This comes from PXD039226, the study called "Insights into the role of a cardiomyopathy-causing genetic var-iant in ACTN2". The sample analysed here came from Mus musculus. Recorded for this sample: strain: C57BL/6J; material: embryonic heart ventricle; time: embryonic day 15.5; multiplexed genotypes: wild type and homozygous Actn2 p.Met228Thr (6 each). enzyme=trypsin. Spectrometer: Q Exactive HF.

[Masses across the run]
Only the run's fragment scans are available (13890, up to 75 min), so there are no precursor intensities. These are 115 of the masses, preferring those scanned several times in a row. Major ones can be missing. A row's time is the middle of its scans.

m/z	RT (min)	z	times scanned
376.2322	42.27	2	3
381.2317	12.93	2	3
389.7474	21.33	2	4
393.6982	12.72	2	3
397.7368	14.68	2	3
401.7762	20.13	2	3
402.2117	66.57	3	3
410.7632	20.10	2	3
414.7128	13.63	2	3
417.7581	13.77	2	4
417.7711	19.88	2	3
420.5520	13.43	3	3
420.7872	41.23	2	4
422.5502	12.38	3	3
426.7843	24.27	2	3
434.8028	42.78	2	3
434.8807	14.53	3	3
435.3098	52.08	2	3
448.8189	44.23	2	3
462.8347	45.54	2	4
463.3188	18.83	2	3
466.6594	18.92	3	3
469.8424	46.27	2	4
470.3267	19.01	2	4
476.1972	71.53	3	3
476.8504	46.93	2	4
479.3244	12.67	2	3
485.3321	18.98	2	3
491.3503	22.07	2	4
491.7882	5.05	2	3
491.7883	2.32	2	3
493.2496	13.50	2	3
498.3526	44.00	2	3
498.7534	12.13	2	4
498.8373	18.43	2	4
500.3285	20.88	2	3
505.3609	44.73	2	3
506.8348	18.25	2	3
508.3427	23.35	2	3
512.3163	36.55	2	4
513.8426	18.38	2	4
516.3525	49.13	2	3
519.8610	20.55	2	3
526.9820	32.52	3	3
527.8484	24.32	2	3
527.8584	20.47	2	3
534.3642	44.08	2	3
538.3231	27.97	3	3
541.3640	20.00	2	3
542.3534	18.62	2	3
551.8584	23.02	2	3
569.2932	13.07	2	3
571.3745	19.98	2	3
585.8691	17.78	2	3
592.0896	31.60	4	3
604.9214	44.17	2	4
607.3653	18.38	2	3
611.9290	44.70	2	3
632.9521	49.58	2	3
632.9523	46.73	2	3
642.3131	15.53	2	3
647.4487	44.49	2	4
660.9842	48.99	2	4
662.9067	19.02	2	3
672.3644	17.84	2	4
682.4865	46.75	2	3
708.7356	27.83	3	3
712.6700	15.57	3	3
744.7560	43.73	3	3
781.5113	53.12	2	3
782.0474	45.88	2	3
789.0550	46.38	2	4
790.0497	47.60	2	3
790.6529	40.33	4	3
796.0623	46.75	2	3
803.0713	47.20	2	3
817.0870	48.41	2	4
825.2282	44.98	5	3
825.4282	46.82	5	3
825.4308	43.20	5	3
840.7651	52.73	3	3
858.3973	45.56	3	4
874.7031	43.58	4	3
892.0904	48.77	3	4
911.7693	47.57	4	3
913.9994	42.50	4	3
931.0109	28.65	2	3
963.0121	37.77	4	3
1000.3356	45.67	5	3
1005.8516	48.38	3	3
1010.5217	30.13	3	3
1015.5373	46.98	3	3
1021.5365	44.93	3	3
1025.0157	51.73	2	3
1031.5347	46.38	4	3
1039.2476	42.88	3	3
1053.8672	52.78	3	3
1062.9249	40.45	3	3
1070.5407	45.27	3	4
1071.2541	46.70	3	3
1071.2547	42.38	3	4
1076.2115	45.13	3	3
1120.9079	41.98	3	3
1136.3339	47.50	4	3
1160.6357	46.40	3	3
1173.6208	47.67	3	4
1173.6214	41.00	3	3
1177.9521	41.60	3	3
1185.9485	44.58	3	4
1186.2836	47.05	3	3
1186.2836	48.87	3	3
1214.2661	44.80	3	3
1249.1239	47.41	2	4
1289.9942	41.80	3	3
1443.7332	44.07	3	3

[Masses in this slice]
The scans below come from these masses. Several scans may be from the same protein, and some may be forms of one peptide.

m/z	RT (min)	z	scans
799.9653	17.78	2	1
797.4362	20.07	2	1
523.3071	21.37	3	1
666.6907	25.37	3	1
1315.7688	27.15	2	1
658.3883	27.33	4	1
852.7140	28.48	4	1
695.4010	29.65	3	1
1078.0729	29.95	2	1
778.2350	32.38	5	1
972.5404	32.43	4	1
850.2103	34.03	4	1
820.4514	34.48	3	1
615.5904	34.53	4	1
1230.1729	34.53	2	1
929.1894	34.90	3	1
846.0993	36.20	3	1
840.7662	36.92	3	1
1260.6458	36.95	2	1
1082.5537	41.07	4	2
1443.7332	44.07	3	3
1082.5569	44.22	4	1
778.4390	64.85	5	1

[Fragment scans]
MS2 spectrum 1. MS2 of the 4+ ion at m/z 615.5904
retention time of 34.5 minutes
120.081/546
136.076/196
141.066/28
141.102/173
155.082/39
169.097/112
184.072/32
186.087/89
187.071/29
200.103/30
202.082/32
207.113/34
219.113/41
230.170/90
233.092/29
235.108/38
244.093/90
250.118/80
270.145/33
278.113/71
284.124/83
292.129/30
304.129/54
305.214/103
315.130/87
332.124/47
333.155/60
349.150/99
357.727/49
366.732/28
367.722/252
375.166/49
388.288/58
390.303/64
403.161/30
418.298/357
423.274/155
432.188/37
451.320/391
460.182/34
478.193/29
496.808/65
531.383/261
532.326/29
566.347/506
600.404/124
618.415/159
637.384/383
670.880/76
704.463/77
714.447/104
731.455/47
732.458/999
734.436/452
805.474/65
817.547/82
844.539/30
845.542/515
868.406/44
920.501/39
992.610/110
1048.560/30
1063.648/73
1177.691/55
Ions assigned: 120.08 [imm(F)] | 136.08 [imm(Y)] | 141.10 [int. AP-CO] | 169.10 [int. AP] | 184.07 [int. SN-H2O] | 186.09 [int. AN] | 187.07 [int. AD] | 200.10 [int. AGA] | 202.08 [int. SN] | 207.11 [int. YA-CO] | 219.11 [int. FA] | 235.11 [int. YA] | 244.09 [int. GAD] | 250.12 [int. NY-CO] | 278.11 [int. NY] | 284.12 [int. DAP] | 292.13 [int. YAG] | 305.21 [whole tag] | 315.13 [int. AGAD] | 333.16 [int. FAN] | 349.15 [int. ANY] | 367.72 [y(4)^2+] | 390.30 [a(1)] | 418.30 [b(1)] | 451.32 [y(1)] | 531.38 [b(2)] | 566.35 [y(2)] | 600.40 [b(3)-H2O] | 618.42 [b(3)] | 637.38 [y(3)] | 704.46 [a(4)] | 714.45 [b(4)-H2O] | 732.46 [b(4)] | 734.44 [y(4)] | 805.47 [y(5)] | 817.55 [a(5)] | 845.54 [b(5)] | 920.50 [y(6)] | 992.61 [b(6)] | 1048.56 [y(8)] | 1063.65 [b(7)] | 1177.69 [b(8)]
Proposed sequence: (tmtpro)-LLSNLFANYAGADAPADK(tmtpro), 99%
Protein: Myosin-7 (Myh7, Q91Z83)

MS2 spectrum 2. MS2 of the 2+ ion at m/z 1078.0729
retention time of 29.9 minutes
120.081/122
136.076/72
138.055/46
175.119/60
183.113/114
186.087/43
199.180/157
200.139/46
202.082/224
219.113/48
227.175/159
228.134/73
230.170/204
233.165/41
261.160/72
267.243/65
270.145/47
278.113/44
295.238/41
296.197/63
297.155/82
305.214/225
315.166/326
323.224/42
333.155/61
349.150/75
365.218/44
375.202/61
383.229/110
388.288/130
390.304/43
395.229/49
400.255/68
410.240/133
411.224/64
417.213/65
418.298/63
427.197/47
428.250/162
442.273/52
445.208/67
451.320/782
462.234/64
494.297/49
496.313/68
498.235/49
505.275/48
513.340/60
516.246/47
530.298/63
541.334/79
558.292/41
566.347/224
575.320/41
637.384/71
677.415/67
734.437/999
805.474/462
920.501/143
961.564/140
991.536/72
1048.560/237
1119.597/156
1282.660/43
Against scan 1, the neutral mass is about 304.20 Da lighter. Shared peaks include scan 1's y(1), y(2), y(3), y(4), y(5), y(6) and y(8). Moved by the same mass: scan 1's b(2) to 227.18, b(4) to 428.25, b(5) to 541.33.
Ions assigned: 120.08 [imm(F)] | 136.08 [imm(Y)] | 186.09 [int. AN] | 199.18 [a(2)] | 200.14 [int. NL-CO] | 202.08 [int. SN] | 219.11 [int. FA] | 227.18 [b(2)] | 228.13 [int. NL] | 233.17 [int. LF-CO] | 261.16 [int. LF] | 278.11 [int. NY] | 296.20 [b(3)-H2O] | 297.16 [int. LSN-H2O] | 305.21 [whole tag] | 315.17 [int. LSN] | 333.16 [int. FAN] | 349.15 [int. ANY] | 375.20 [int. NLF] | 400.26 [a(4)] | 410.24 [b(4)-H2O] | 411.22 [b(4)-NH3] | 428.25 [b(4)] | 451.32 [y(1)] | 462.23 [int. SNLF] | 513.34 [a(5)] | 541.33 [b(5)] | 566.35 [y(2)] | 637.38 [y(3)] | 734.44 [y(4)] | 805.47 [y(5)] | 920.50 [y(6)] | 991.54 [y(7)] | 1048.56 [y(8)] | 1119.60 [y(9)] | 1282.66 [y(10)]
Proposed sequence: LLSNLFANYAGADAPADK(tmtpro), 99%
Protein: Myosin-7 (Myh7, Q91Z83)

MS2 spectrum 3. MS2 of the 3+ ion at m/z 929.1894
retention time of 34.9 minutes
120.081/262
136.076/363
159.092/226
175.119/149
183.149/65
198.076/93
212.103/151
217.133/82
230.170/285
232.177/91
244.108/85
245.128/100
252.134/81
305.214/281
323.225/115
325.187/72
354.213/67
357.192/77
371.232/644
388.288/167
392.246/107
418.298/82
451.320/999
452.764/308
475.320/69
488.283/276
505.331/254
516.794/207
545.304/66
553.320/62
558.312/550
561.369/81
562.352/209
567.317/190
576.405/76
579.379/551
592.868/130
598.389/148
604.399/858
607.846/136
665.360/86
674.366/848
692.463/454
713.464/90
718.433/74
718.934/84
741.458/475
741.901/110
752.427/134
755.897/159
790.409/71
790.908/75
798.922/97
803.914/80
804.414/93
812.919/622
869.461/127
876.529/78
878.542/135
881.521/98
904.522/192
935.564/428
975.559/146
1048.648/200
Ions assigned: 136.08 [imm(Y)] | 159.09 [imm(W)] | 244.11 [int. GW] | 305.21 [whole tag] | 357.19 [int. LGW] | 371.23 [b(4)^2+] | 392.25 [b(1)] | 451.32 [y(1)] | 452.76 [b(5)^2+] | 488.28 [b(6)^2+] | 505.33 [b(2)] | 516.79 [b(7)^2+] | 558.31 [b(8)-H2O^2+] | 561.37 [y(2)-H2O] | 562.35 [y(2)-NH3] | 567.32 [b(8)^2+] | 576.41 [a(3)] | 579.38 [y(2)] | 604.40 [b(3)] | 607.85 [b(9)-H2O^2+] | 665.36 [b(10)-H2O^2+] | 674.37 [b(10)^2+] | 692.46 [y(3)] | 713.46 [a(4)] | 741.46 [b(4)] | 755.90 [b(11)^2+] | 803.91 [b(12)-H2O^2+] | 804.41 [b(12)-H2O^2+ isotope] | 812.92 [b(12)^2+] | 869.46 [b(13)^2+] | 876.53 [a(5)] | 878.54 [y(4)] | 904.52 [b(5)] | 935.56 [y(5)] | 975.56 [b(6)] | 1048.65 [y(6)]
Proposed sequence: (tmtpro)-SLVHYAGTVDYNILGWLQK(tmtpro), 99%
Protein: Myosin-7 (Myh7, Q91Z83)

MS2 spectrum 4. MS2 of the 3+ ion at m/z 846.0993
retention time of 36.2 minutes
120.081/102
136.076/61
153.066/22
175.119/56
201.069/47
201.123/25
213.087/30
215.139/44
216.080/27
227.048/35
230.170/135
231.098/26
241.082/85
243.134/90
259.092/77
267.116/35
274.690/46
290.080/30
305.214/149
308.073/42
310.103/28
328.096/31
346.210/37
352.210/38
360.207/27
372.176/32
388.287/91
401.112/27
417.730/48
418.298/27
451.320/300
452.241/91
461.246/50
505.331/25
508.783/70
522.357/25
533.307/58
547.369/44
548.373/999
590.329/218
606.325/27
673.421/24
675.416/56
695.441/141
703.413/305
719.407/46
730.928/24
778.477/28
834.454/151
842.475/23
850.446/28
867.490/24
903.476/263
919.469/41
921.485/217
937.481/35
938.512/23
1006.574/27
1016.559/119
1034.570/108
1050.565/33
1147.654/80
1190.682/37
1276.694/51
Ions assigned: 120.08 [imm(F)] | 201.12 [int. SI] | 215.14 [int. LE-CO] | 231.10 [int. EE-CO] | 241.08 [int. EE-H2O] | 243.13 [int. LE] | 259.09 [int. EE] | 274.69 [y(2)^2+] | 290.08 [int. EC(cam)] | 305.21 [whole tag] | 308.07 [int. C(cam)M(ox)] | 372.18 [int. LEE] | 451.32 [y(1)] | 533.31 [b(2)] | 548.37 [y(2)] | 590.33 [b(3)] | 675.42 [a(4)] | 695.44 [y(3)] | 703.41 [b(4)] | 778.48 [y(4)-CH4SO] | 834.45 [b(5)] | 842.48 [y(4)] | 903.48 [b(6)-H2O] | 921.49 [b(6)] | 938.51 [y(5)-CH4SO] | 1006.57 [a(7)] | 1016.56 [b(7)-H2O] | 1034.57 [b(7)] | 1147.65 [b(8)] | 1276.69 [b(9)]
Proposed sequence: (tmtpro)-PMGIMSILEEEC(cam)M(ox)FPK(tmtpro), 99%
Protein: Myosin-7 (Myh7, Q91Z83) (or a close relative)

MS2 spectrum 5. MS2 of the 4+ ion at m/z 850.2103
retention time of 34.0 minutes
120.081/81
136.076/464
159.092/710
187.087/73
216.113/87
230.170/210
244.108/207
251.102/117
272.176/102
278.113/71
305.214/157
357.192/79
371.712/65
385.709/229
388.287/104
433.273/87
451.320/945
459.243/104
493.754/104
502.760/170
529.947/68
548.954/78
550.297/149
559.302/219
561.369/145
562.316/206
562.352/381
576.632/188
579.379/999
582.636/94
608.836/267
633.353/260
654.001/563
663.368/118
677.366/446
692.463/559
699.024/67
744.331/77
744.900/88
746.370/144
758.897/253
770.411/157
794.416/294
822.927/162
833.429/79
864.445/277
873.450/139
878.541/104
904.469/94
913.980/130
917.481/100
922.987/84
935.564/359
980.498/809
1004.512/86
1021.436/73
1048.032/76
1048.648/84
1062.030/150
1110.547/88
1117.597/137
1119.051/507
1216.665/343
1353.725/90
Against scan 3, the neutral mass is about 612.27 Da heavier. Shared peaks include scan 3's y(1), y(2), y(3), y(4), y(5) and y(6). Moved by the same mass, divided by the ion's charge: scan 3's b(1) to 1004.51 (b(6) here), b(2) to 1117.60 (b(7) here), b(3) to 1216.67 (b(8) here), b(4) to 1353.73 (b(9) here), b(4)^2+ to 677.37 (b(9)^2+ here).
Ions assigned: 120.08 [imm(F)] | 136.08 [imm(Y)] | 159.09 [imm(W)] | 216.11 [int. GW-CO] | 244.11 [int. GW] | 278.11 [int. YN] | 305.21 [whole tag] | 357.19 [int. LGW] | 385.71 [b(4)^2+] | 433.27 [b(1)] | 451.32 [y(1)] | 459.24 [b(5)^2+] | 493.75 [b(6)-H2O^2+] | 502.76 [b(6)^2+] | 529.95 [b(11)^3+] | 548.95 [b(12)^3+] | 550.30 [b(7)-H2O^2+] | 559.30 [b(7)^2+] | 561.37 [y(2)-H2O] | 562.32 [b(2)] | 562.35 [y(2)-NH3] | 579.38 [y(2)] | 582.64 [b(13)^3+] | 608.84 [b(8)^2+] | 633.35 [b(3)] | 654.00 [b(15)^3+] | 677.37 [b(9)^2+] | 692.46 [y(3)] | 746.37 [b(17)^3+] | 758.90 [b(10)^2+] | 770.41 [b(4)] | 794.42 [b(11)^2+] | 822.93 [b(12)^2+] | 864.45 [b(13)-H2O^2+] | 873.45 [b(13)^2+] | 878.54 [y(4)] | 913.98 [b(14)-H2O^2+] | 917.48 [b(5)] | 922.99 [b(14)^2+] | 935.56 [y(5)] | 980.50 [b(15)^2+] | 1004.51 [b(6)] | 1048.65 [y(6)] | 1062.03 [b(16)^2+] | 1110.55 [b(17)-NH3^2+] | 1117.60 [b(7)] | 1119.05 [b(17)^2+] | 1216.67 [b(8)] | 1353.73 [b(9)]
Proposed sequence: (tmtpro)-QEAHFSLVHYAGTVDYNILGWLQK(tmtpro), 99%
Protein: Myosin-7 (Myh7, Q91Z83)

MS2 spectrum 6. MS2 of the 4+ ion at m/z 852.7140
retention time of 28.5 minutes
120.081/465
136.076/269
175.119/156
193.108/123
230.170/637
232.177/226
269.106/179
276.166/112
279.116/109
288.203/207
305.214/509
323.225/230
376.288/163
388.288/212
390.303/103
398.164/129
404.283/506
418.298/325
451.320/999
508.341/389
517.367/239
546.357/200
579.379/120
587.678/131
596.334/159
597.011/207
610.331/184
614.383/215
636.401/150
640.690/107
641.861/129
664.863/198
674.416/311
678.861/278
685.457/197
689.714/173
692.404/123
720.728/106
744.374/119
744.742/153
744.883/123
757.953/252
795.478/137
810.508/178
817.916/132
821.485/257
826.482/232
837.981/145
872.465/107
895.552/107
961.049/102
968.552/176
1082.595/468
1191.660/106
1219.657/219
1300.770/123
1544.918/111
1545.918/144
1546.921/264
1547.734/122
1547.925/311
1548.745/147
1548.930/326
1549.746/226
Ions assigned: 120.08 [imm(F)] | 136.08 [imm(Y)] | 305.21 [whole tag] | 390.30 [a(1)] | 418.30 [b(1)] | 451.32 [y(1)] | 546.36 [b(2)] | 610.33 [b(7)^2+] | 674.42 [b(3)] | 678.86 [b(8)^2+] | 744.37 [b(9)^2+] | 744.88 [b(9)^2+ isotope] | 817.92 [b(10)^2+] | 821.49 [b(4)] | 837.98 [y(8)^2+] | 961.05 [y(10)^2+] | 968.55 [b(5)] | 1082.60 [b(6)] | 1191.66 [a(7)] | 1219.66 [b(7)]
Proposed sequence: (tmtpro)-LQQFFNHHMFVLEQEEYK(tmtpro)K(tmtpro), 98%
Protein: Myosin-7 (Myh7, Q91Z83) (or a close relative)

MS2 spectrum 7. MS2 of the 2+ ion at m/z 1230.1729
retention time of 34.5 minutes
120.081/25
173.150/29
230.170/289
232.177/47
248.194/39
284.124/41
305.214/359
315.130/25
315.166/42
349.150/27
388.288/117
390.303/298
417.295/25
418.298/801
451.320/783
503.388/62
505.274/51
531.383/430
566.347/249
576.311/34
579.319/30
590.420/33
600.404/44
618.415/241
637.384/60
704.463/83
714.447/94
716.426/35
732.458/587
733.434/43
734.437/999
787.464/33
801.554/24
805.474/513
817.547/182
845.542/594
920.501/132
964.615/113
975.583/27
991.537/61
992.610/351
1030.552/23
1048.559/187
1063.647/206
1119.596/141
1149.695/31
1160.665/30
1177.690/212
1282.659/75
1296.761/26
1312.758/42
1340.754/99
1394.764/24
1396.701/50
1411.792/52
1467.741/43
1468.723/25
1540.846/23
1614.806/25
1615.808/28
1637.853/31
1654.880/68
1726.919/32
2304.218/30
The same neutral mass as scan 1, at another charge and at about the same time. Shared peaks include scan 1's b(8), y(1), y(2), y(3), y(4), y(5), y(6) and y(8).
Ions assigned: 120.08 [imm(F)] | 284.12 [int. DAP] | 305.21 [whole tag] | 315.13 [int. AGAD] | 315.17 [int. LSN] | 349.15 [int. ANY] | 390.30 [a(1)] | 418.30 [b(1)] | 451.32 [y(1)] | 503.39 [a(2)] | 531.38 [b(2)] | 566.35 [y(2)] | 590.42 [a(3)] | 600.40 [b(3)-H2O] | 618.42 [b(3)] | 637.38 [y(3)] | 704.46 [a(4)] | 714.45 [b(4)-H2O] | 716.43 [y(4)-H2O] | 732.46 [b(4)] | 734.44 [y(4)] | 787.46 [y(5)-H2O] | 805.47 [y(5)] | 817.55 [a(5)] | 845.54 [b(5)] | 920.50 [y(6)] | 964.62 [a(6)] | 975.58 [b(6)-NH3] | 991.54 [y(7)] | 992.61 [b(6)] | 1030.55 [y(8)-H2O] | 1048.56 [y(8)] | 1063.65 [b(7)] | 1119.60 [y(9)] | 1149.70 [a(8)] | 1160.67 [b(8)-NH3] | 1177.69 [b(8)] | 1282.66 [y(10)] | 1312.76 [a(9)] | 1340.75 [b(9)] | 1394.76 [b(10)-NH3] | 1396.70 [y(11)] | 1411.79 [b(10)] | 1467.74 [y(12)] | 1614.81 [y(13)] | 1615.81 [y(13) isotope] | 1637.85 [b(13)-NH3] | 1654.88 [b(13)]
Proposed sequence: (tmtpro)-LLSNLFANYAGADAPADK(tmtpro), 99%
Protein: Myosin-7 (Myh7, Q91Z83)

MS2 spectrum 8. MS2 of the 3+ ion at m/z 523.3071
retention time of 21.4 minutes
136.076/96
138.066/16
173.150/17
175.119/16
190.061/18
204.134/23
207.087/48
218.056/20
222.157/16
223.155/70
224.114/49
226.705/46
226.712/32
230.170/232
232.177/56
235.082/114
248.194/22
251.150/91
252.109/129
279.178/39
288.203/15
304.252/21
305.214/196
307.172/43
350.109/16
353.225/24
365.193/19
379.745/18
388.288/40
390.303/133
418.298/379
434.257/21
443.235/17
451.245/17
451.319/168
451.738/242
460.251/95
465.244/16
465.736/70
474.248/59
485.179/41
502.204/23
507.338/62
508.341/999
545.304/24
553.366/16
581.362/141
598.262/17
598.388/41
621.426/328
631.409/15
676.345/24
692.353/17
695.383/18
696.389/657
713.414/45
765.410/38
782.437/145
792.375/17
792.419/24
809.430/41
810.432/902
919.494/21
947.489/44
Ions assigned: 136.08 [imm(Y)] | 223.16 [int. HL-CO] | 224.11 [int. NH-CO] | 251.15 [int. HL] | 252.11 [int. NH] | 305.21 [whole tag] | 365.19 [int. NHL] | 379.75 [y(4)^2+] | 390.30 [a(1)] | 418.30 [b(1)] | 451.32 [y(1)] | 465.24 [b(5)-H2O^2+] | 465.74 [b(5)-NH3^2+] | 474.25 [b(5)^2+] | 508.34 [y(2)] | 553.37 [a(2)] | 581.36 [b(2)] | 621.43 [y(3)] | 696.39 [b(3)] | 782.44 [a(4)] | 792.42 [b(4)-H2O] | 810.43 [b(4)] | 919.49 [a(5)] | 947.49 [b(5)]
Proposed sequence: (tmtpro)-LYDNHLGK(tmtpro), 99%
Protein: Myosin-7 (Myh7, Q91Z83) (or a close relative)

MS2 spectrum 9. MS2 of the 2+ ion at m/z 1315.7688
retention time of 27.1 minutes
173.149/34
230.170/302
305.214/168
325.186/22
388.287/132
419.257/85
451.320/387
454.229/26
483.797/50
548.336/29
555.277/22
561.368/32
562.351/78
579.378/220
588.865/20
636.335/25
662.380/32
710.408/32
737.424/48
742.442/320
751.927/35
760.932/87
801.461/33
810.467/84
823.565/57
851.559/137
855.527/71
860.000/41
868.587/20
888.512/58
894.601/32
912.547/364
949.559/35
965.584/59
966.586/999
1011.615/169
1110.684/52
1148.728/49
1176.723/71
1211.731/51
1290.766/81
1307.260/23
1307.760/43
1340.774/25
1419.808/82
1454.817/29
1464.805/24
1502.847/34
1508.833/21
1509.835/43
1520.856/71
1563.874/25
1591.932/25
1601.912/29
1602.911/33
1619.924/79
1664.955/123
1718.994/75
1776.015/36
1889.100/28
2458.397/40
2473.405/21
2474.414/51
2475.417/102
Ions assigned: 305.21 [whole tag] | 325.19 [int. PLN] | 419.26 [b(1)] | 451.32 [y(1)] | 454.23 [int. PLNE] | 548.34 [int. K(tmtpro)D] | 555.28 [int. PLNET] | 561.37 [y(2)-H2O] | 562.35 [y(2)-NH3] | 579.38 [y(2)] | 662.38 [y(9)-NH3^2+] | 710.41 [b(7)^2+] | 742.44 [y(3)] | 751.93 [b(8)-H2O^2+] | 760.93 [b(8)^2+] | 801.46 [b(9)-H2O^2+] | 810.47 [b(9)^2+] | 823.57 [a(2)] | 851.56 [b(2)] | 855.53 [y(4)] | 860.00 [b(10)^2+] | 888.51 [b(11)^2+] | 912.55 [y(5)] | 949.56 [b(3)-NH3] | 966.59 [b(3)] | 1011.62 [y(6)] | 1110.68 [y(7)] | 1148.73 [a(5)] | 1176.72 [b(5)] | 1211.73 [y(8)] | 1290.77 [b(6)] | 1307.26 [p-NH3^2+] | 1307.76 [p-NH3^2+ isotope] | 1340.77 [y(9)] | 1419.81 [b(7)] | 1454.82 [y(10)] | 1502.85 [b(8)-H2O] | 1520.86 [b(8)] | 1591.93 [a(9)] | 1601.91 [b(9)-H2O] | 1602.91 [b(9)-NH3] | 1619.92 [b(9)] | 1664.96 [y(12)] | 1718.99 [b(10)] | 1776.02 [b(11)] | 1889.10 [b(12)]
Proposed sequence: (tmtpro)-NK(tmtpro)DPLNETVVGLYQK(tmtpro), 99%
Protein: Myosin-7 (Myh7, Q91Z83) (or a close relative)

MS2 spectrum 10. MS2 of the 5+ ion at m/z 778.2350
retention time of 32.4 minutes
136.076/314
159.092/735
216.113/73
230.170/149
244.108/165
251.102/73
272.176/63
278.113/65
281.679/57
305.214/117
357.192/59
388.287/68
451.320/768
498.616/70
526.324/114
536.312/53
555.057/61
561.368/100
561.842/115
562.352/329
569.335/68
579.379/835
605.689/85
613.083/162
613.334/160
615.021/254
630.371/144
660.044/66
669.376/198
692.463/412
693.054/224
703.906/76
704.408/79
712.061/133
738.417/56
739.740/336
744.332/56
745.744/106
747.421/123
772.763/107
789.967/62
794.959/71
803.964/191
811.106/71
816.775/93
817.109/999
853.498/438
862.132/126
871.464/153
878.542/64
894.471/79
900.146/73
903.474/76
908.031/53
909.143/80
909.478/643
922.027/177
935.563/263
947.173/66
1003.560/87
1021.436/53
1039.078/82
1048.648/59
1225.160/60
Against scan 5, the neutral mass is about 489.33 Da heavier. The peaks in common include that scan's y(1), y(2), y(3), y(4), y(5) and y(6). Shifted by that mass, divided by the ion's charge: that scan's b(4)^2+ to 630.37 (b(6)^2+ here), b(5)^2+ to 703.91 (b(7)^2+ here), b(6)^2+ to 747.42 (b(8)^2+ here), b(7)^2+ to 803.96 (b(9)^2+ here), b(8)^2+ to 853.50 (b(10)^2+ here).
Ions assigned: 136.08 [imm(Y)] | 159.09 [imm(W)] | 216.11 [int. GW-CO] | 244.11 [int. GW] | 278.11 [int. YN] | 281.68 [y(2)-NH3^2+] | 305.21 [whole tag] | 357.19 [int. LGW] | 451.32 [y(1)] | 498.62 [b(8)^3+] | 526.32 [b(4)^2+] | 536.31 [b(9)^3+] | 561.37 [y(2)-H2O] | 561.84 [b(5)^2+] | 562.35 [y(2)-NH3] | 569.34 [b(10)^3+] | 579.38 [y(2)] | 615.02 [b(11)^3+] | 630.37 [b(6)^2+] | 669.38 [b(12)^3+] | 692.46 [y(3)] | 693.05 [b(13)^3+] | 703.91 [b(7)^2+] | 704.41 [b(7)^2+ isotope] | 712.06 [b(14)^3+] | 738.42 [b(8)-H2O^2+] | 745.74 [b(15)^3+] | 747.42 [b(8)^2+] | 794.96 [b(9)-H2O^2+] | 803.96 [b(9)^2+] | 817.11 [b(17)^3+] | 853.50 [b(10)^2+] | 871.46 [b(18)^3+] | 878.54 [y(4)] | 909.48 [b(19)^3+] | 922.03 [b(11)^2+] | 935.56 [y(5)] | 947.17 [b(20)^3+] | 1003.56 [b(12)^2+] | 1039.08 [b(13)^2+] | 1048.65 [y(6)] | 1225.16 [b(17)^2+]
Proposed sequence: (tmtpro)-GK(tmtpro)QEAHFSLVHYAGTVDYNILGWLQK(tmtpro), 99%
Protein: Myosin-7 (Myh7, Q91Z83)

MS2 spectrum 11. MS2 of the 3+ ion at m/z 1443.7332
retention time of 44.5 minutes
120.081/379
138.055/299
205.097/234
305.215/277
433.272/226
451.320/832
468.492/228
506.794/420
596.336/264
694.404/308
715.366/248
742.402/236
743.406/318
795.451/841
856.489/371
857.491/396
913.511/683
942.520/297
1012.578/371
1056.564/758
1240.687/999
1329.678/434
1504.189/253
Ions assigned: 120.08 [imm(F)] | 205.10 [int. GF] | 305.22 [whole tag] | 433.27 [b(1)] | 451.32 [y(1)] | 596.34 [b(2)] | 694.40 [y(3)] | 743.41 [b(3)] | 795.45 [y(4)] | 856.49 [b(4)] | 857.49 [b(4) isotope] | 913.51 [b(5)] | 942.52 [y(5)] | 1012.58 [b(6)] | 1056.56 [y(6)] | 1240.69 [b(8)] | 1329.68 [y(8)]
Proposed sequence: (tmtpro)-QYFIGVLDIAGFEIFDFNSFEQLC(cam)INFTNEK(tmtpro) with an M+2 precursor, 65%; (tmtpro)-QYFIGVLDIAGFEIFDFN(deam)SFEQLC(cam)INFTNEK(tmtpro) with an M+1 precursor, 20%
A deamidated peptide is hard to tell from a heavier isotope of the unmodified one.
Protein: Myosin-7 (Myh7, Q91Z83) (or a close relative)

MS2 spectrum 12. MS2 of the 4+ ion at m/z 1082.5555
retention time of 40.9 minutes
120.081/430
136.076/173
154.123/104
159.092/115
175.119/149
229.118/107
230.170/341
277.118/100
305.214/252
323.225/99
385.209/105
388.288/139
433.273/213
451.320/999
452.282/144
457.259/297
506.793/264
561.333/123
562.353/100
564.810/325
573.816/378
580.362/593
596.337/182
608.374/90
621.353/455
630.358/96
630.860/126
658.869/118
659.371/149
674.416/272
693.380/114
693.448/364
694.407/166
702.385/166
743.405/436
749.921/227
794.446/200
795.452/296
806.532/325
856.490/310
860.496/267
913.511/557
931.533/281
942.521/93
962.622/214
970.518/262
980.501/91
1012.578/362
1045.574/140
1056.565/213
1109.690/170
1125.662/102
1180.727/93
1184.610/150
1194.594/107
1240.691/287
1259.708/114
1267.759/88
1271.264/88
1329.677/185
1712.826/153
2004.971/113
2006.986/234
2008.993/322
Ions assigned: 120.08 [imm(F)] | 136.08 [imm(Y)] | 305.21 [whole tag] | 385.21 [int. GVLD] | 433.27 [b(1)] | 451.32 [y(1)] | 562.35 [y(2)-H2O] | 580.36 [y(2)] | 596.34 [b(2)] | 694.41 [y(3)] | 743.41 [b(3)] | 795.45 [y(4)] | 856.49 [b(4)] | 913.51 [b(5)] | 942.52 [y(5)] | 1012.58 [b(6)] | 1056.57 [y(6)] | 1125.66 [b(7)] | 1240.69 [b(8)] | 1329.68 [y(8)]
Proposed sequence: (tmtpro)-QYFIGVLDIAGFEIFDFNSFEQLC(cam)INFTNEK(tmtpro), 99%
Protein: Myosin-7 (Myh7, Q91Z83) (or a close relative)

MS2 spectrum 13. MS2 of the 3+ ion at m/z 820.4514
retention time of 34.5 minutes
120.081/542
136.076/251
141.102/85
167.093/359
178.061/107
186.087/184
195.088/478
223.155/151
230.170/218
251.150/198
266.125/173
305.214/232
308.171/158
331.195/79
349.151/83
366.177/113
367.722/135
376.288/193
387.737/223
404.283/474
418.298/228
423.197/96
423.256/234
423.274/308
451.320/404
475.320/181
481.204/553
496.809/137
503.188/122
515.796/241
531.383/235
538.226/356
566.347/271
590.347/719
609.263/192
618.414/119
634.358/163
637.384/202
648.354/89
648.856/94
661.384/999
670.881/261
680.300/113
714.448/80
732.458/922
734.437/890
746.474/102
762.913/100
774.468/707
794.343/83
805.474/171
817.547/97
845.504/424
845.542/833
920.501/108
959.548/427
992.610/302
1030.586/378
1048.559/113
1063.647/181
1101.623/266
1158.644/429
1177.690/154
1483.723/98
The same neutral mass as scan 1, in a different charge state and at about the same time. Recurring here: scan 1's y(1), y(2), y(3), y(4), y(4)^2+, y(5), y(6) and y(8).
Ions assigned: 120.08 [imm(F)] | 136.08 [imm(Y)] | 305.21 [whole tag] | 349.15 [int. ANY] | 367.72 [y(4)^2+] | 418.30 [b(1)] | 451.32 [y(1)] | 531.38 [b(2)] | 566.35 [y(2)] | 618.41 [b(3)] | 637.38 [y(3)] | 714.45 [b(4)-H2O] | 732.46 [b(4)] | 734.44 [y(4)] | 805.47 [y(5)] | 817.55 [a(5)] | 845.54 [b(5)] | 920.50 [y(6)] | 992.61 [b(6)] | 1048.56 [y(8)] | 1063.65 [b(7)] | 1177.69 [b(8)]
Proposed sequence: (tmtpro)-LLSNLFANYAGADAPADK(tmtpro), 99%
Protein: Myosin-7 (Myh7, Q91Z83)

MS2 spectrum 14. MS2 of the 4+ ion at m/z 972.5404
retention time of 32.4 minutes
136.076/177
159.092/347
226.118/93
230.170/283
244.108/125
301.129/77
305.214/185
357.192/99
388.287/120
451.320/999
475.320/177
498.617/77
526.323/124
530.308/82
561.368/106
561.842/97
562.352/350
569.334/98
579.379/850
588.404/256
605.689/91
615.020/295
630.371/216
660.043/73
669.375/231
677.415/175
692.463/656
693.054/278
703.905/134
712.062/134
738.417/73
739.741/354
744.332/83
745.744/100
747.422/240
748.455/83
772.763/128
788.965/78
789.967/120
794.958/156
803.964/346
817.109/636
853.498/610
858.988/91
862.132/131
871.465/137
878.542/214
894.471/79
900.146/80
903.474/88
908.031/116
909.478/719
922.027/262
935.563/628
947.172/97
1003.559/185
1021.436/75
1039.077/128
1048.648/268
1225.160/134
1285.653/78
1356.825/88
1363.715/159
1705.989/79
The same neutral mass as scan 10, in a different charge state and at about the same time. Recurring here: that scan's b(19)^3+, b(20)^3+, y(1), y(2), y(3), y(4), y(5) and y(6).
Ions assigned: 136.08 [imm(Y)] | 159.09 [imm(W)] | 244.11 [int. GW] | 301.13 [int. HY] | 305.21 [whole tag] | 357.19 [int. LGW] | 451.32 [y(1)] | 498.62 [b(8)^3+] | 526.32 [b(4)^2+] | 561.37 [y(2)-H2O] | 561.84 [b(5)^2+] | 562.35 [y(2)-NH3] | 569.33 [b(10)^3+] | 579.38 [y(2)] | 615.02 [b(11)^3+] | 630.37 [b(6)^2+] | 669.38 [b(12)^3+] | 692.46 [y(3)] | 693.05 [b(13)^3+] | 703.91 [b(7)^2+] | 712.06 [b(14)^3+] | 738.42 [b(8)-H2O^2+] | 745.74 [b(15)^3+] | 747.42 [b(8)^2+] | 794.96 [b(9)-H2O^2+] | 803.96 [b(9)^2+] | 817.11 [b(17)^3+] | 853.50 [b(10)^2+] | 871.47 [b(18)^3+] | 878.54 [y(4)] | 909.48 [b(19)^3+] | 922.03 [b(11)^2+] | 935.56 [y(5)] | 947.17 [b(20)^3+] | 1003.56 [b(12)^2+] | 1039.08 [b(13)^2+] | 1048.65 [y(6)] | 1225.16 [b(17)^2+] | 1363.72 [b(19)^2+] | 1705.99 [b(10)]
Proposed sequence: (tmtpro)-GK(tmtpro)QEAHFSLVHYAGTVDYNILGWLQK(tmtpro), 99%
Protein: Myosin-7 (Myh7, Q91Z83)

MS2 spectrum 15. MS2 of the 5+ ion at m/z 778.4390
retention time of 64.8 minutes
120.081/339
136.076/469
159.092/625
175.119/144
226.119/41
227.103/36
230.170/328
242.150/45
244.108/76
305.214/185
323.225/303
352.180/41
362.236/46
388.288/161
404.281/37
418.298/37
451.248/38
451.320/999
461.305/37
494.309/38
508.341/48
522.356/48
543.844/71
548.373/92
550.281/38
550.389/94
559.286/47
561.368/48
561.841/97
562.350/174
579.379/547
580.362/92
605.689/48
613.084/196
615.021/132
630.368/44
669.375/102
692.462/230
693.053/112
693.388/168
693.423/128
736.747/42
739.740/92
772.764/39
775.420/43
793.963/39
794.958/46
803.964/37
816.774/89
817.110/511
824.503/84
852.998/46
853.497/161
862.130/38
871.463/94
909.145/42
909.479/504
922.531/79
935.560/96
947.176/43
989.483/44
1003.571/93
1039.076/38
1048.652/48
Ions assigned: 120.08 [imm(F)] | 136.08 [imm(Y)] | 159.09 [imm(W)] | 242.15 [int. LQ] | 244.11 [int. GW] | 305.21 [whole tag] | 362.24 [b(1)] | 451.32 [y(1)] | 561.37 [y(2)-H2O] | 561.84 [b(5)^2+] | 562.35 [y(2)-NH3] | 579.38 [y(2)] | 615.02 [b(11)^3+] | 630.37 [b(6)^2+] | 669.38 [b(12)^3+] | 692.46 [y(3)] | 693.05 [b(13)^3+] | 693.39 [b(13)^3+ isotope] | 794.96 [b(9)-H2O^2+] | 803.96 [b(9)^2+] | 817.11 [b(17)^3+] | 853.50 [b(10)^2+] | 871.46 [b(18)^3+] | 909.48 [b(19)^3+] | 935.56 [y(5)] | 947.18 [b(20)^3+] | 1039.08 [b(13)^2+] | 1048.65 [y(6)]
Proposed sequence: (tmtpro)-GK(tmtpro)QEAHFSLVHYAGTVDYNILGWLQK(tmtpro) with an M+1 precursor, 85%
Protein: Myosin-7 (Myh7, Q91Z83)

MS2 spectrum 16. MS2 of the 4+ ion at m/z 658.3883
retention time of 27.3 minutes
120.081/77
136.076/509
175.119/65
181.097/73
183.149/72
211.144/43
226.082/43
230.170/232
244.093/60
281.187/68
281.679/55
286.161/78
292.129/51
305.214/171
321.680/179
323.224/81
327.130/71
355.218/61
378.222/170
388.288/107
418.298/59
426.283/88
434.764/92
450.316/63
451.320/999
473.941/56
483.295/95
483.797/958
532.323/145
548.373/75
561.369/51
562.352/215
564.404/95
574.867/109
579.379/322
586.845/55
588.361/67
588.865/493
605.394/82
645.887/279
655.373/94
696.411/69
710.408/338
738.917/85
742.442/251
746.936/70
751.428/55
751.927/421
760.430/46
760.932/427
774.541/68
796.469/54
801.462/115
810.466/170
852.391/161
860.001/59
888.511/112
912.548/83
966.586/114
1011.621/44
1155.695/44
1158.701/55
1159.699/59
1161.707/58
The same neutral mass as scan 9, in a different charge state and at about the same time. Shared peaks include that scan's b(9)^2+, b(10)^2+, b(11)^2+, y(1), y(2), y(3), y(5) and y(6).
Ions assigned: 136.08 [imm(Y)] | 183.15 [int. PL-CO] | 211.14 [int. PL] | 226.08 [int. NE-H2O] | 244.09 [int. NE] | 281.68 [y(2)-NH3^2+] | 292.13 [int. YQ] | 305.21 [whole tag] | 426.28 [b(2)^2+] | 451.32 [y(1)] | 483.80 [b(3)^2+] | 532.32 [b(4)^2+] | 561.37 [y(2)-H2O] | 562.35 [y(2)-NH3] | 579.38 [y(2)] | 588.87 [b(5)^2+] | 645.89 [b(6)^2+] | 710.41 [b(7)^2+] | 742.44 [y(3)] | 751.93 [b(8)-H2O^2+] | 760.93 [b(8)^2+] | 801.46 [b(9)-H2O^2+] | 810.47 [b(9)^2+] | 860.00 [b(10)^2+] | 888.51 [b(11)^2+] | 912.55 [y(5)] | 966.59 [b(3)] | 1011.62 [y(6)] | 1159.70 [b(5)-NH3]
Proposed sequence: (tmtpro)-NK(tmtpro)DPLNETVVGLYQK(tmtpro), 99%
Protein: Myosin-7 (Myh7, Q91Z83) (or a close relative)

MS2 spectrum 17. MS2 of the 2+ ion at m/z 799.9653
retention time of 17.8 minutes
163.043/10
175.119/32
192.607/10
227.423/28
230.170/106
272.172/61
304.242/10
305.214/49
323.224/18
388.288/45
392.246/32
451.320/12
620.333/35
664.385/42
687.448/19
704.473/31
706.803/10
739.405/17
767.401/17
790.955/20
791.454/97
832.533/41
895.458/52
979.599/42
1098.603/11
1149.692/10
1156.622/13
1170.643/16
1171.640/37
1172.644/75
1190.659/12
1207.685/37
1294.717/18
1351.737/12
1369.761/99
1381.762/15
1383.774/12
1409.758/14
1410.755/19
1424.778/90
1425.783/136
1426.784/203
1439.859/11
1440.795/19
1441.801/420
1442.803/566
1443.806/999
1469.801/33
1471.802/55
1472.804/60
Ions assigned: 175.12 [y(1)] | 272.17 [y(2)] | 305.21 [whole tag] | 392.25 [b(1)] | 620.33 [b(3)] | 664.39 [b(6)^2+] | 687.45 [y(3)-NH3] | 704.47 [y(3)] | 739.41 [a(4)] | 767.40 [b(4)] | 790.96 [p-H2O^2+] | 791.45 [p-NH3^2+] | 832.53 [y(4)] | 895.46 [b(5)] | 979.60 [y(5)] | 1190.66 [y(7)-NH3] | 1207.69 [y(7)]
Proposed sequence: (tmtpro)-SNNFQK(tmtpro)PR, 90%
Protein: Myosin-7 (Myh7, Q91Z83) (or a close relative)

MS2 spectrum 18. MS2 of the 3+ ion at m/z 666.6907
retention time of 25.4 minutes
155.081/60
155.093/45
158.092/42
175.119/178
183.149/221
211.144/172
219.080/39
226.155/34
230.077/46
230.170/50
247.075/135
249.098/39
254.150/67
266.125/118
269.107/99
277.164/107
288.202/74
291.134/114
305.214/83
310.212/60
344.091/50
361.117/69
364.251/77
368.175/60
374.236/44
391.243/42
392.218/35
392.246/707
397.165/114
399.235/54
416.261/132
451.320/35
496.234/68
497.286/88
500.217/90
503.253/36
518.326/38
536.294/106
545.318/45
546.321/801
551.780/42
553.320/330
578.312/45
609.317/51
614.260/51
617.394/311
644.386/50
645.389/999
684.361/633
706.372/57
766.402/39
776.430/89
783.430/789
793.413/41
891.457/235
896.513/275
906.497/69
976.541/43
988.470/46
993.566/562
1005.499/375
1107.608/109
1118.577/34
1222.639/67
Ions assigned: 155.08 [int. PG] | 158.09 [y(1)-NH3] | 175.12 [y(1)] | 183.15 [int. PL-CO] | 211.14 [int. PL] | 219.08 [int. MD-CO] | 230.08 [int. DN] | 247.08 [int. MD] | 254.15 [int. PGV] | 266.13 [int. HQ] | 269.11 [int. MH] | 277.16 [y(4)^2+] | 288.20 [y(2)] | 305.21 [whole tag] | 310.21 [int. PLV] | 361.12 [int. MDN] | 364.25 [a(1)] | 368.18 [int. VMH] | 392.22 [y(6)^2+] | 392.25 [b(1)] | 397.17 [int. MHQ] | 399.24 [y(3)-NH3] | 416.26 [y(3)] | 496.23 [int. VMHQ] | 497.29 [y(8)^2+] | 500.22 [int. PGVMD] | 518.33 [a(3)] | 536.29 [y(4)-NH3] | 546.32 [b(3)] | 553.32 [y(4)] | 578.31 [int. PLVMH] | 614.26 [int. PGVMDN] | 617.39 [a(4)] | 645.39 [b(4)] | 684.36 [y(5)] | 706.37 [int. PLVMHQ] | 766.40 [y(6)-NH3] | 776.43 [b(5)] | 783.43 [y(6)] | 891.46 [b(6)] | 896.51 [y(7)] | 976.54 [y(8)-NH3] | 988.47 [b(7)-NH3] | 993.57 [y(8)] | 1005.50 [b(7)] | 1107.61 [y(9)] | 1222.64 [y(10)]
Proposed sequence: (tmtpro)-SPGVMDNPLVMHQLR, 99%
Protein: Myosin-7 (Myh7, Q91Z83)

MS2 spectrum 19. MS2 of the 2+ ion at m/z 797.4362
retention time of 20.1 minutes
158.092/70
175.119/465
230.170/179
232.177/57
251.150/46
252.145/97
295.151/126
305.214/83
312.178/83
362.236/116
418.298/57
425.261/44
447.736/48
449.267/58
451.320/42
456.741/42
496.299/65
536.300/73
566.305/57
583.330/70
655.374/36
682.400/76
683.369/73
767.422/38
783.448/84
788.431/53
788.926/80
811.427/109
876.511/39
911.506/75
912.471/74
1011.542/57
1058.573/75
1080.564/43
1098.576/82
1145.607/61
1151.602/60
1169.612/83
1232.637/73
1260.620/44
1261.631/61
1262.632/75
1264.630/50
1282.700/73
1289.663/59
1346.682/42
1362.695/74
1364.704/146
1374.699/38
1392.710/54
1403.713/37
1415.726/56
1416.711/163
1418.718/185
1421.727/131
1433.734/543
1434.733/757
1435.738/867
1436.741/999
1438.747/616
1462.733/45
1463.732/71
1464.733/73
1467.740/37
Ions assigned: 158.09 [y(1)-NH3] | 175.12 [y(1)] | 295.15 [y(2)-NH3] | 305.21 [whole tag] | 312.18 [y(2)] | 362.24 [b(1)] | 425.26 [y(3)] | 449.27 [b(2)] | 496.30 [y(4)] | 536.30 [b(3)] | 566.31 [y(5)-NH3] | 583.33 [y(5)] | 655.37 [a(4)] | 682.40 [y(6)] | 683.37 [b(4)] | 783.45 [y(7)] | 788.43 [p-H2O^2+] | 788.93 [p-NH3^2+] | 811.43 [b(5)] | 911.51 [y(8)] | 912.47 [b(6)] | 1011.54 [b(7)] | 1058.57 [y(9)] | 1080.56 [b(8)-H2O] | 1098.58 [b(8)] | 1145.61 [y(10)] | 1151.60 [b(9)-H2O] | 1169.61 [b(9)] | 1232.64 [y(11)] | 1282.70 [b(10)]
Proposed sequence: (tmtpro)-GSSFQTVSALHR, 99%
Protein: Myosin-7 (Myh7, Q91Z83) (or a close relative)

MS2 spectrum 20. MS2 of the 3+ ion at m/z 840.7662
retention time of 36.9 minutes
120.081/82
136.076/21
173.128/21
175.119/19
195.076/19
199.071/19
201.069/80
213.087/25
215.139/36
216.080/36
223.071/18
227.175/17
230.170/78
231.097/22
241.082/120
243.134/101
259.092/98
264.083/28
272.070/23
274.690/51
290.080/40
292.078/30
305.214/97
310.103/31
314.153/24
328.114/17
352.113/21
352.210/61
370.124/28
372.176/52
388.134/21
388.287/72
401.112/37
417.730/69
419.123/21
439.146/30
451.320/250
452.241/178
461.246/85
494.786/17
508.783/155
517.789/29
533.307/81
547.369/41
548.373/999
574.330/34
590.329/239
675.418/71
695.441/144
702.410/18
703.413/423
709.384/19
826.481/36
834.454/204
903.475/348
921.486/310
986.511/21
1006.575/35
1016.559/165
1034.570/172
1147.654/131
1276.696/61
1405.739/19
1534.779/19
Compared with scan 4, this peptide measures about 16.00 Da lighter. The peaks in common include scan 4's b(6), b(7), b(8), b(9), y(1), y(2), y(2)^2+ and y(3). Moved by the same mass: that scan's y(4) to 826.48.
Ions assigned: 120.08 [imm(F)] | 215.14 [int. LE-CO] | 227.18 [int. IL] | 231.10 [int. EE-CO] | 241.08 [int. EE-H2O] | 243.13 [int. LE] | 259.09 [int. EE] | 264.08 [int. C(cam)M-CO] | 272.07 [int. EC(cam)-H2O] | 274.69 [y(2)^2+] | 290.08 [int. EC(cam)] | 292.08 [int. C(cam)M] | 305.21 [whole tag] | 370.12 [int. EEE-H2O] | 372.18 [int. LEE] | 388.13 [int. EEE] | 401.11 [int. EEC(cam)-H2O] | 419.12 [int. EEC(cam)] | 439.15 [int. C(cam)MF] | 451.32 [y(1)] | 533.31 [b(2)] | 548.37 [y(2)] | 590.33 [b(3)] | 675.42 [a(4)] | 695.44 [y(3)] | 703.41 [b(4)] | 826.48 [y(4)] | 834.45 [b(5)] | 903.48 [b(6)-H2O] | 921.49 [b(6)] | 986.51 [y(5)] | 1006.58 [a(7)] | 1016.56 [b(7)-H2O] | 1034.57 [b(7)] | 1147.65 [b(8)] | 1276.70 [b(9)] | 1405.74 [b(10)] | 1534.78 [b(11)]
Proposed sequence: (tmtpro)-PMGIMSILEEEC(cam)MFPK(tmtpro), 99%
Protein: Myosin-7 (Myh7, Q91Z83) (or a close relative)

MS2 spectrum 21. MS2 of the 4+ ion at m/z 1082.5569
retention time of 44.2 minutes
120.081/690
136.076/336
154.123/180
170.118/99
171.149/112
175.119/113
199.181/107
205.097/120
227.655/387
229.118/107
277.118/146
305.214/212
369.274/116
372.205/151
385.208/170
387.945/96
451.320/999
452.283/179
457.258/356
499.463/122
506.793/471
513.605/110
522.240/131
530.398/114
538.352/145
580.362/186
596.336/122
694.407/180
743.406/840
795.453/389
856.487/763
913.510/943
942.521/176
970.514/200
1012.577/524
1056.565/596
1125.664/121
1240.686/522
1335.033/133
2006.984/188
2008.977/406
The same precursor as scan 12, but 3 min later. Shared peaks include scan 12's b(7), b(8), y(1), y(2), y(3), y(4), y(5) and y(6).
Ions assigned: 120.08 [imm(F)] | 136.08 [imm(Y)] | 205.10 [int. GF] | 229.12 [int. LD] | 277.12 [int. FE] | 305.21 [whole tag] | 385.21 [int. GVLD] | 451.32 [y(1)] | 580.36 [y(2)] | 596.34 [b(2)] | 694.41 [y(3)] | 743.41 [b(3)] | 795.45 [y(4)] | 856.49 [b(4)] | 913.51 [b(5)] | 942.52 [y(5)] | 1012.58 [b(6)] | 1056.57 [y(6)] | 1125.66 [b(7)] | 1240.69 [b(8)]
Proposed sequence: (tmtpro)-QYFIGVLDIAGFEIFDFNSFEQLC(cam)INFTNEK(tmtpro), 90%
Protein: Myosin-7 (Myh7, Q91Z83) (or a close relative)

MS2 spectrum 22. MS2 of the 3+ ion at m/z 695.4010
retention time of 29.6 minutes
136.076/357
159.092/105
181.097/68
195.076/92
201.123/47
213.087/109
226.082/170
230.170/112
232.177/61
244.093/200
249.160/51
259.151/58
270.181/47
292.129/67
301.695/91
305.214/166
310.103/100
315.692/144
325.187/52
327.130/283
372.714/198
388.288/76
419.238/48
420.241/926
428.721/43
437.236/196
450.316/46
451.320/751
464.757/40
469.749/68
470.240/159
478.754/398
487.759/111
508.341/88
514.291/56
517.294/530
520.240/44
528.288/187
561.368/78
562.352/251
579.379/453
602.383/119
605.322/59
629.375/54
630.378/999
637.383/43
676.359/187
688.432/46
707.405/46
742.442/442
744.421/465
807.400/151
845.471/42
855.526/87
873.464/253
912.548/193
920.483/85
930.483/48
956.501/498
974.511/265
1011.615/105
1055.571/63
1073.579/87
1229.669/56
Against scan 9, the neutral mass is about 546.34 Da lighter. Recurring here: scan 9's y(1), y(2), y(3), y(4), y(5) and y(6). Moved by the same mass: that scan's b(3) to 420.24 (b(1) here), b(5) to 630.38 (b(3) here), b(6) to 744.42 (b(4) here), b(7) to 873.46 (b(5) here), b(8) to 974.51 (b(6) here).
Ions assigned: 136.08 [imm(Y)] | 201.12 [int. TV] | 226.08 [int. NE-H2O] | 244.09 [int. NE] | 270.18 [int. VGL] | 292.13 [int. YQ] | 305.21 [whole tag] | 325.19 [int. PLN] | 420.24 [b(1)] | 451.32 [y(1)] | 517.29 [b(2)] | 561.37 [y(2)-H2O] | 562.35 [y(2)-NH3] | 579.38 [y(2)] | 602.38 [a(3)] | 630.38 [b(3)] | 742.44 [y(3)] | 744.42 [b(4)] | 845.47 [a(5)] | 855.53 [y(4)] | 873.46 [b(5)] | 912.55 [y(5)] | 956.50 [b(6)-H2O] | 974.51 [b(6)] | 1011.62 [y(6)] | 1055.57 [b(7)-H2O] | 1073.58 [b(7)] | 1229.67 [b(9)]
Proposed sequence: (tmtpro)-DPLNETVVGLYQK(tmtpro), 99%
Protein: Myosin-7 (Myh7, Q91Z83) (or a close relative)

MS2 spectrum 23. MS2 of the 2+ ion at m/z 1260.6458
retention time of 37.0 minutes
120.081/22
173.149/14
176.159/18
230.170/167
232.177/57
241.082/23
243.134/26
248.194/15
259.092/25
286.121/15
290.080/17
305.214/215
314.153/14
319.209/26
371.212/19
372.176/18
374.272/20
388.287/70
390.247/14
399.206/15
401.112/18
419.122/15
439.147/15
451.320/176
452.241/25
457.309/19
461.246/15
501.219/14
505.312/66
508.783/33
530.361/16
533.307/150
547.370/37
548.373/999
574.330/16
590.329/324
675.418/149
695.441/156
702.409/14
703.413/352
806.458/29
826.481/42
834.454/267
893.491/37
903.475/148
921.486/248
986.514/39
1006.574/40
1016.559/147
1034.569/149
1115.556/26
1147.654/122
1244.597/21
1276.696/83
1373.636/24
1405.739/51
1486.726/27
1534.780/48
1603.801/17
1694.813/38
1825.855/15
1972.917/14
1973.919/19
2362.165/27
The same neutral mass as scan 20, at another charge and at about the same time. The peaks in common include that scan's b(9), b(10), b(11), y(1), y(2), y(3), y(4) and y(5).
Ions assigned: 120.08 [imm(F)] | 241.08 [int. EE-H2O] | 243.13 [int. LE] | 259.09 [int. EE] | 290.08 [int. EC(cam)] | 305.21 [whole tag] | 372.18 [int. LEE] | 374.27 [a(1)] | 401.11 [int. EEC(cam)-H2O] | 419.12 [int. EEC(cam)] | 439.15 [int. C(cam)MF] | 451.32 [y(1)] | 501.22 [int. LEEE] | 505.31 [a(2)] | 530.36 [y(2)-H2O] | 533.31 [b(2)] | 548.37 [y(2)] | 590.33 [b(3)] | 675.42 [a(4)] | 695.44 [y(3)] | 703.41 [b(4)] | 806.46 [a(5)] | 826.48 [y(4)] | 834.45 [b(5)] | 893.49 [a(6)] | 903.48 [b(6)-H2O] | 921.49 [b(6)] | 986.51 [y(5)] | 1006.57 [a(7)] | 1016.56 [b(7)-H2O] | 1034.57 [b(7)] | 1115.56 [y(6)] | 1147.65 [b(8)] | 1244.60 [y(7)] | 1276.70 [b(9)] | 1373.64 [y(8)] | 1405.74 [b(10)] | 1486.73 [y(9)] | 1534.78 [b(11)] | 1694.81 [b(12)] | 1825.86 [b(13)] | 1972.92 [b(14)] | 1973.92 [b(14) isotope]
Proposed sequence: (tmtpro)-PMGIMSILEEEC(cam)MFPK(tmtpro), 99%
Protein: Myosin-7 (Myh7, Q91Z83) (or a close relative)

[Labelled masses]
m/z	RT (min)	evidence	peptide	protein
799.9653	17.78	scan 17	(tmtpro)-SNNFQK(tmtpro)PR	Myh7 (or a close relative)
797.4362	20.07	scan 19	(tmtpro)-GSSFQTVSALHR	Myh7 (or a close relative)
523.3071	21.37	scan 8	(tmtpro)-LYDNHLGK(tmtpro)	Myh7 (or a close relative)
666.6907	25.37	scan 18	(tmtpro)-SPGVMDNPLVMHQLR	Myh7
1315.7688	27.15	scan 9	(tmtpro)-NK(tmtpro)DPLNETVVGLYQK(tmtpro)	Myh7 (or a close relative)
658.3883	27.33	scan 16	(tmtpro)-NK(tmtpro)DPLNETVVGLYQK(tmtpro)	Myh7 (or a close relative)
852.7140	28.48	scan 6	(tmtpro)-LQQFFNHHMFVLEQEEYK(tmtpro)K(tmtpro)	Myh7 (or a close relative)
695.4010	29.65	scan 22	(tmtpro)-DPLNETVVGLYQK(tmtpro)	Myh7 (or a close relative)
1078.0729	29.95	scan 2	LLSNLFANYAGADAPADK(tmtpro)	Myh7
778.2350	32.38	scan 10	(tmtpro)-GK(tmtpro)QEAHFSLVHYAGTVDYNILGWLQK(tmtpro)	Myh7
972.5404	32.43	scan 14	(tmtpro)-GK(tmtpro)QEAHFSLVHYAGTVDYNILGWLQK(tmtpro)	Myh7
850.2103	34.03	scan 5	(tmtpro)-QEAHFSLVHYAGTVDYNILGWLQK(tmtpro)	Myh7
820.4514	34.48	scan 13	(tmtpro)-LLSNLFANYAGADAPADK(tmtpro)	Myh7
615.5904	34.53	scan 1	(tmtpro)-LLSNLFANYAGADAPADK(tmtpro)	Myh7
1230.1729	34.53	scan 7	(tmtpro)-LLSNLFANYAGADAPADK(tmtpro)	Myh7
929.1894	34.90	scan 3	(tmtpro)-SLVHYAGTVDYNILGWLQK(tmtpro)	Myh7
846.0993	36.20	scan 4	(tmtpro)-PMGIMSILEEEC(cam)M(ox)FPK(tmtpro)	Myh7 (or a close relative)
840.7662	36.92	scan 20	(tmtpro)-PMGIMSILEEEC(cam)MFPK(tmtpro)	Myh7 (or a close relative)
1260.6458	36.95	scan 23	(tmtpro)-PMGIMSILEEEC(cam)MFPK(tmtpro)	Myh7 (or a close relative)
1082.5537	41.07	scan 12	(tmtpro)-QYFIGVLDIAGFEIFDFNSFEQLC(cam)INFTNEK(tmtpro)	Myh7 (or a close relative)
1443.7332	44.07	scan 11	(tmtpro)-QYFIGVLDIAGFEIFDFNSFEQLC(cam)INFTNEK(tmtpro) with an M+2 precursor (uncertain)	Myh7 (or a close relative)
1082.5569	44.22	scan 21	(tmtpro)-QYFIGVLDIAGFEIFDFNSFEQLC(cam)INFTNEK(tmtpro)	Myh7 (or a close relative)
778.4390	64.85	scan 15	(tmtpro)-GK(tmtpro)QEAHFSLVHYAGTVDYNILGWLQK(tmtpro) with an M+1 precursor	Myh7

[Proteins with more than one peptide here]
- Scans 1, 2, 3, 4, 5, 6, 7, 8, 9, 10, 11, 12, 13, 14, 15, 16, 17, 18, 19, 20, 21, 22 and 23: 13 peptides of Myosin-7 (Myh7, Q91Z83). These scans cover residues 454-503, 527-542, 552-567, 571-611, 616-633, 641-652 and 680-694 of its 1935 residues. 8 of the peptides could also come from a close relative.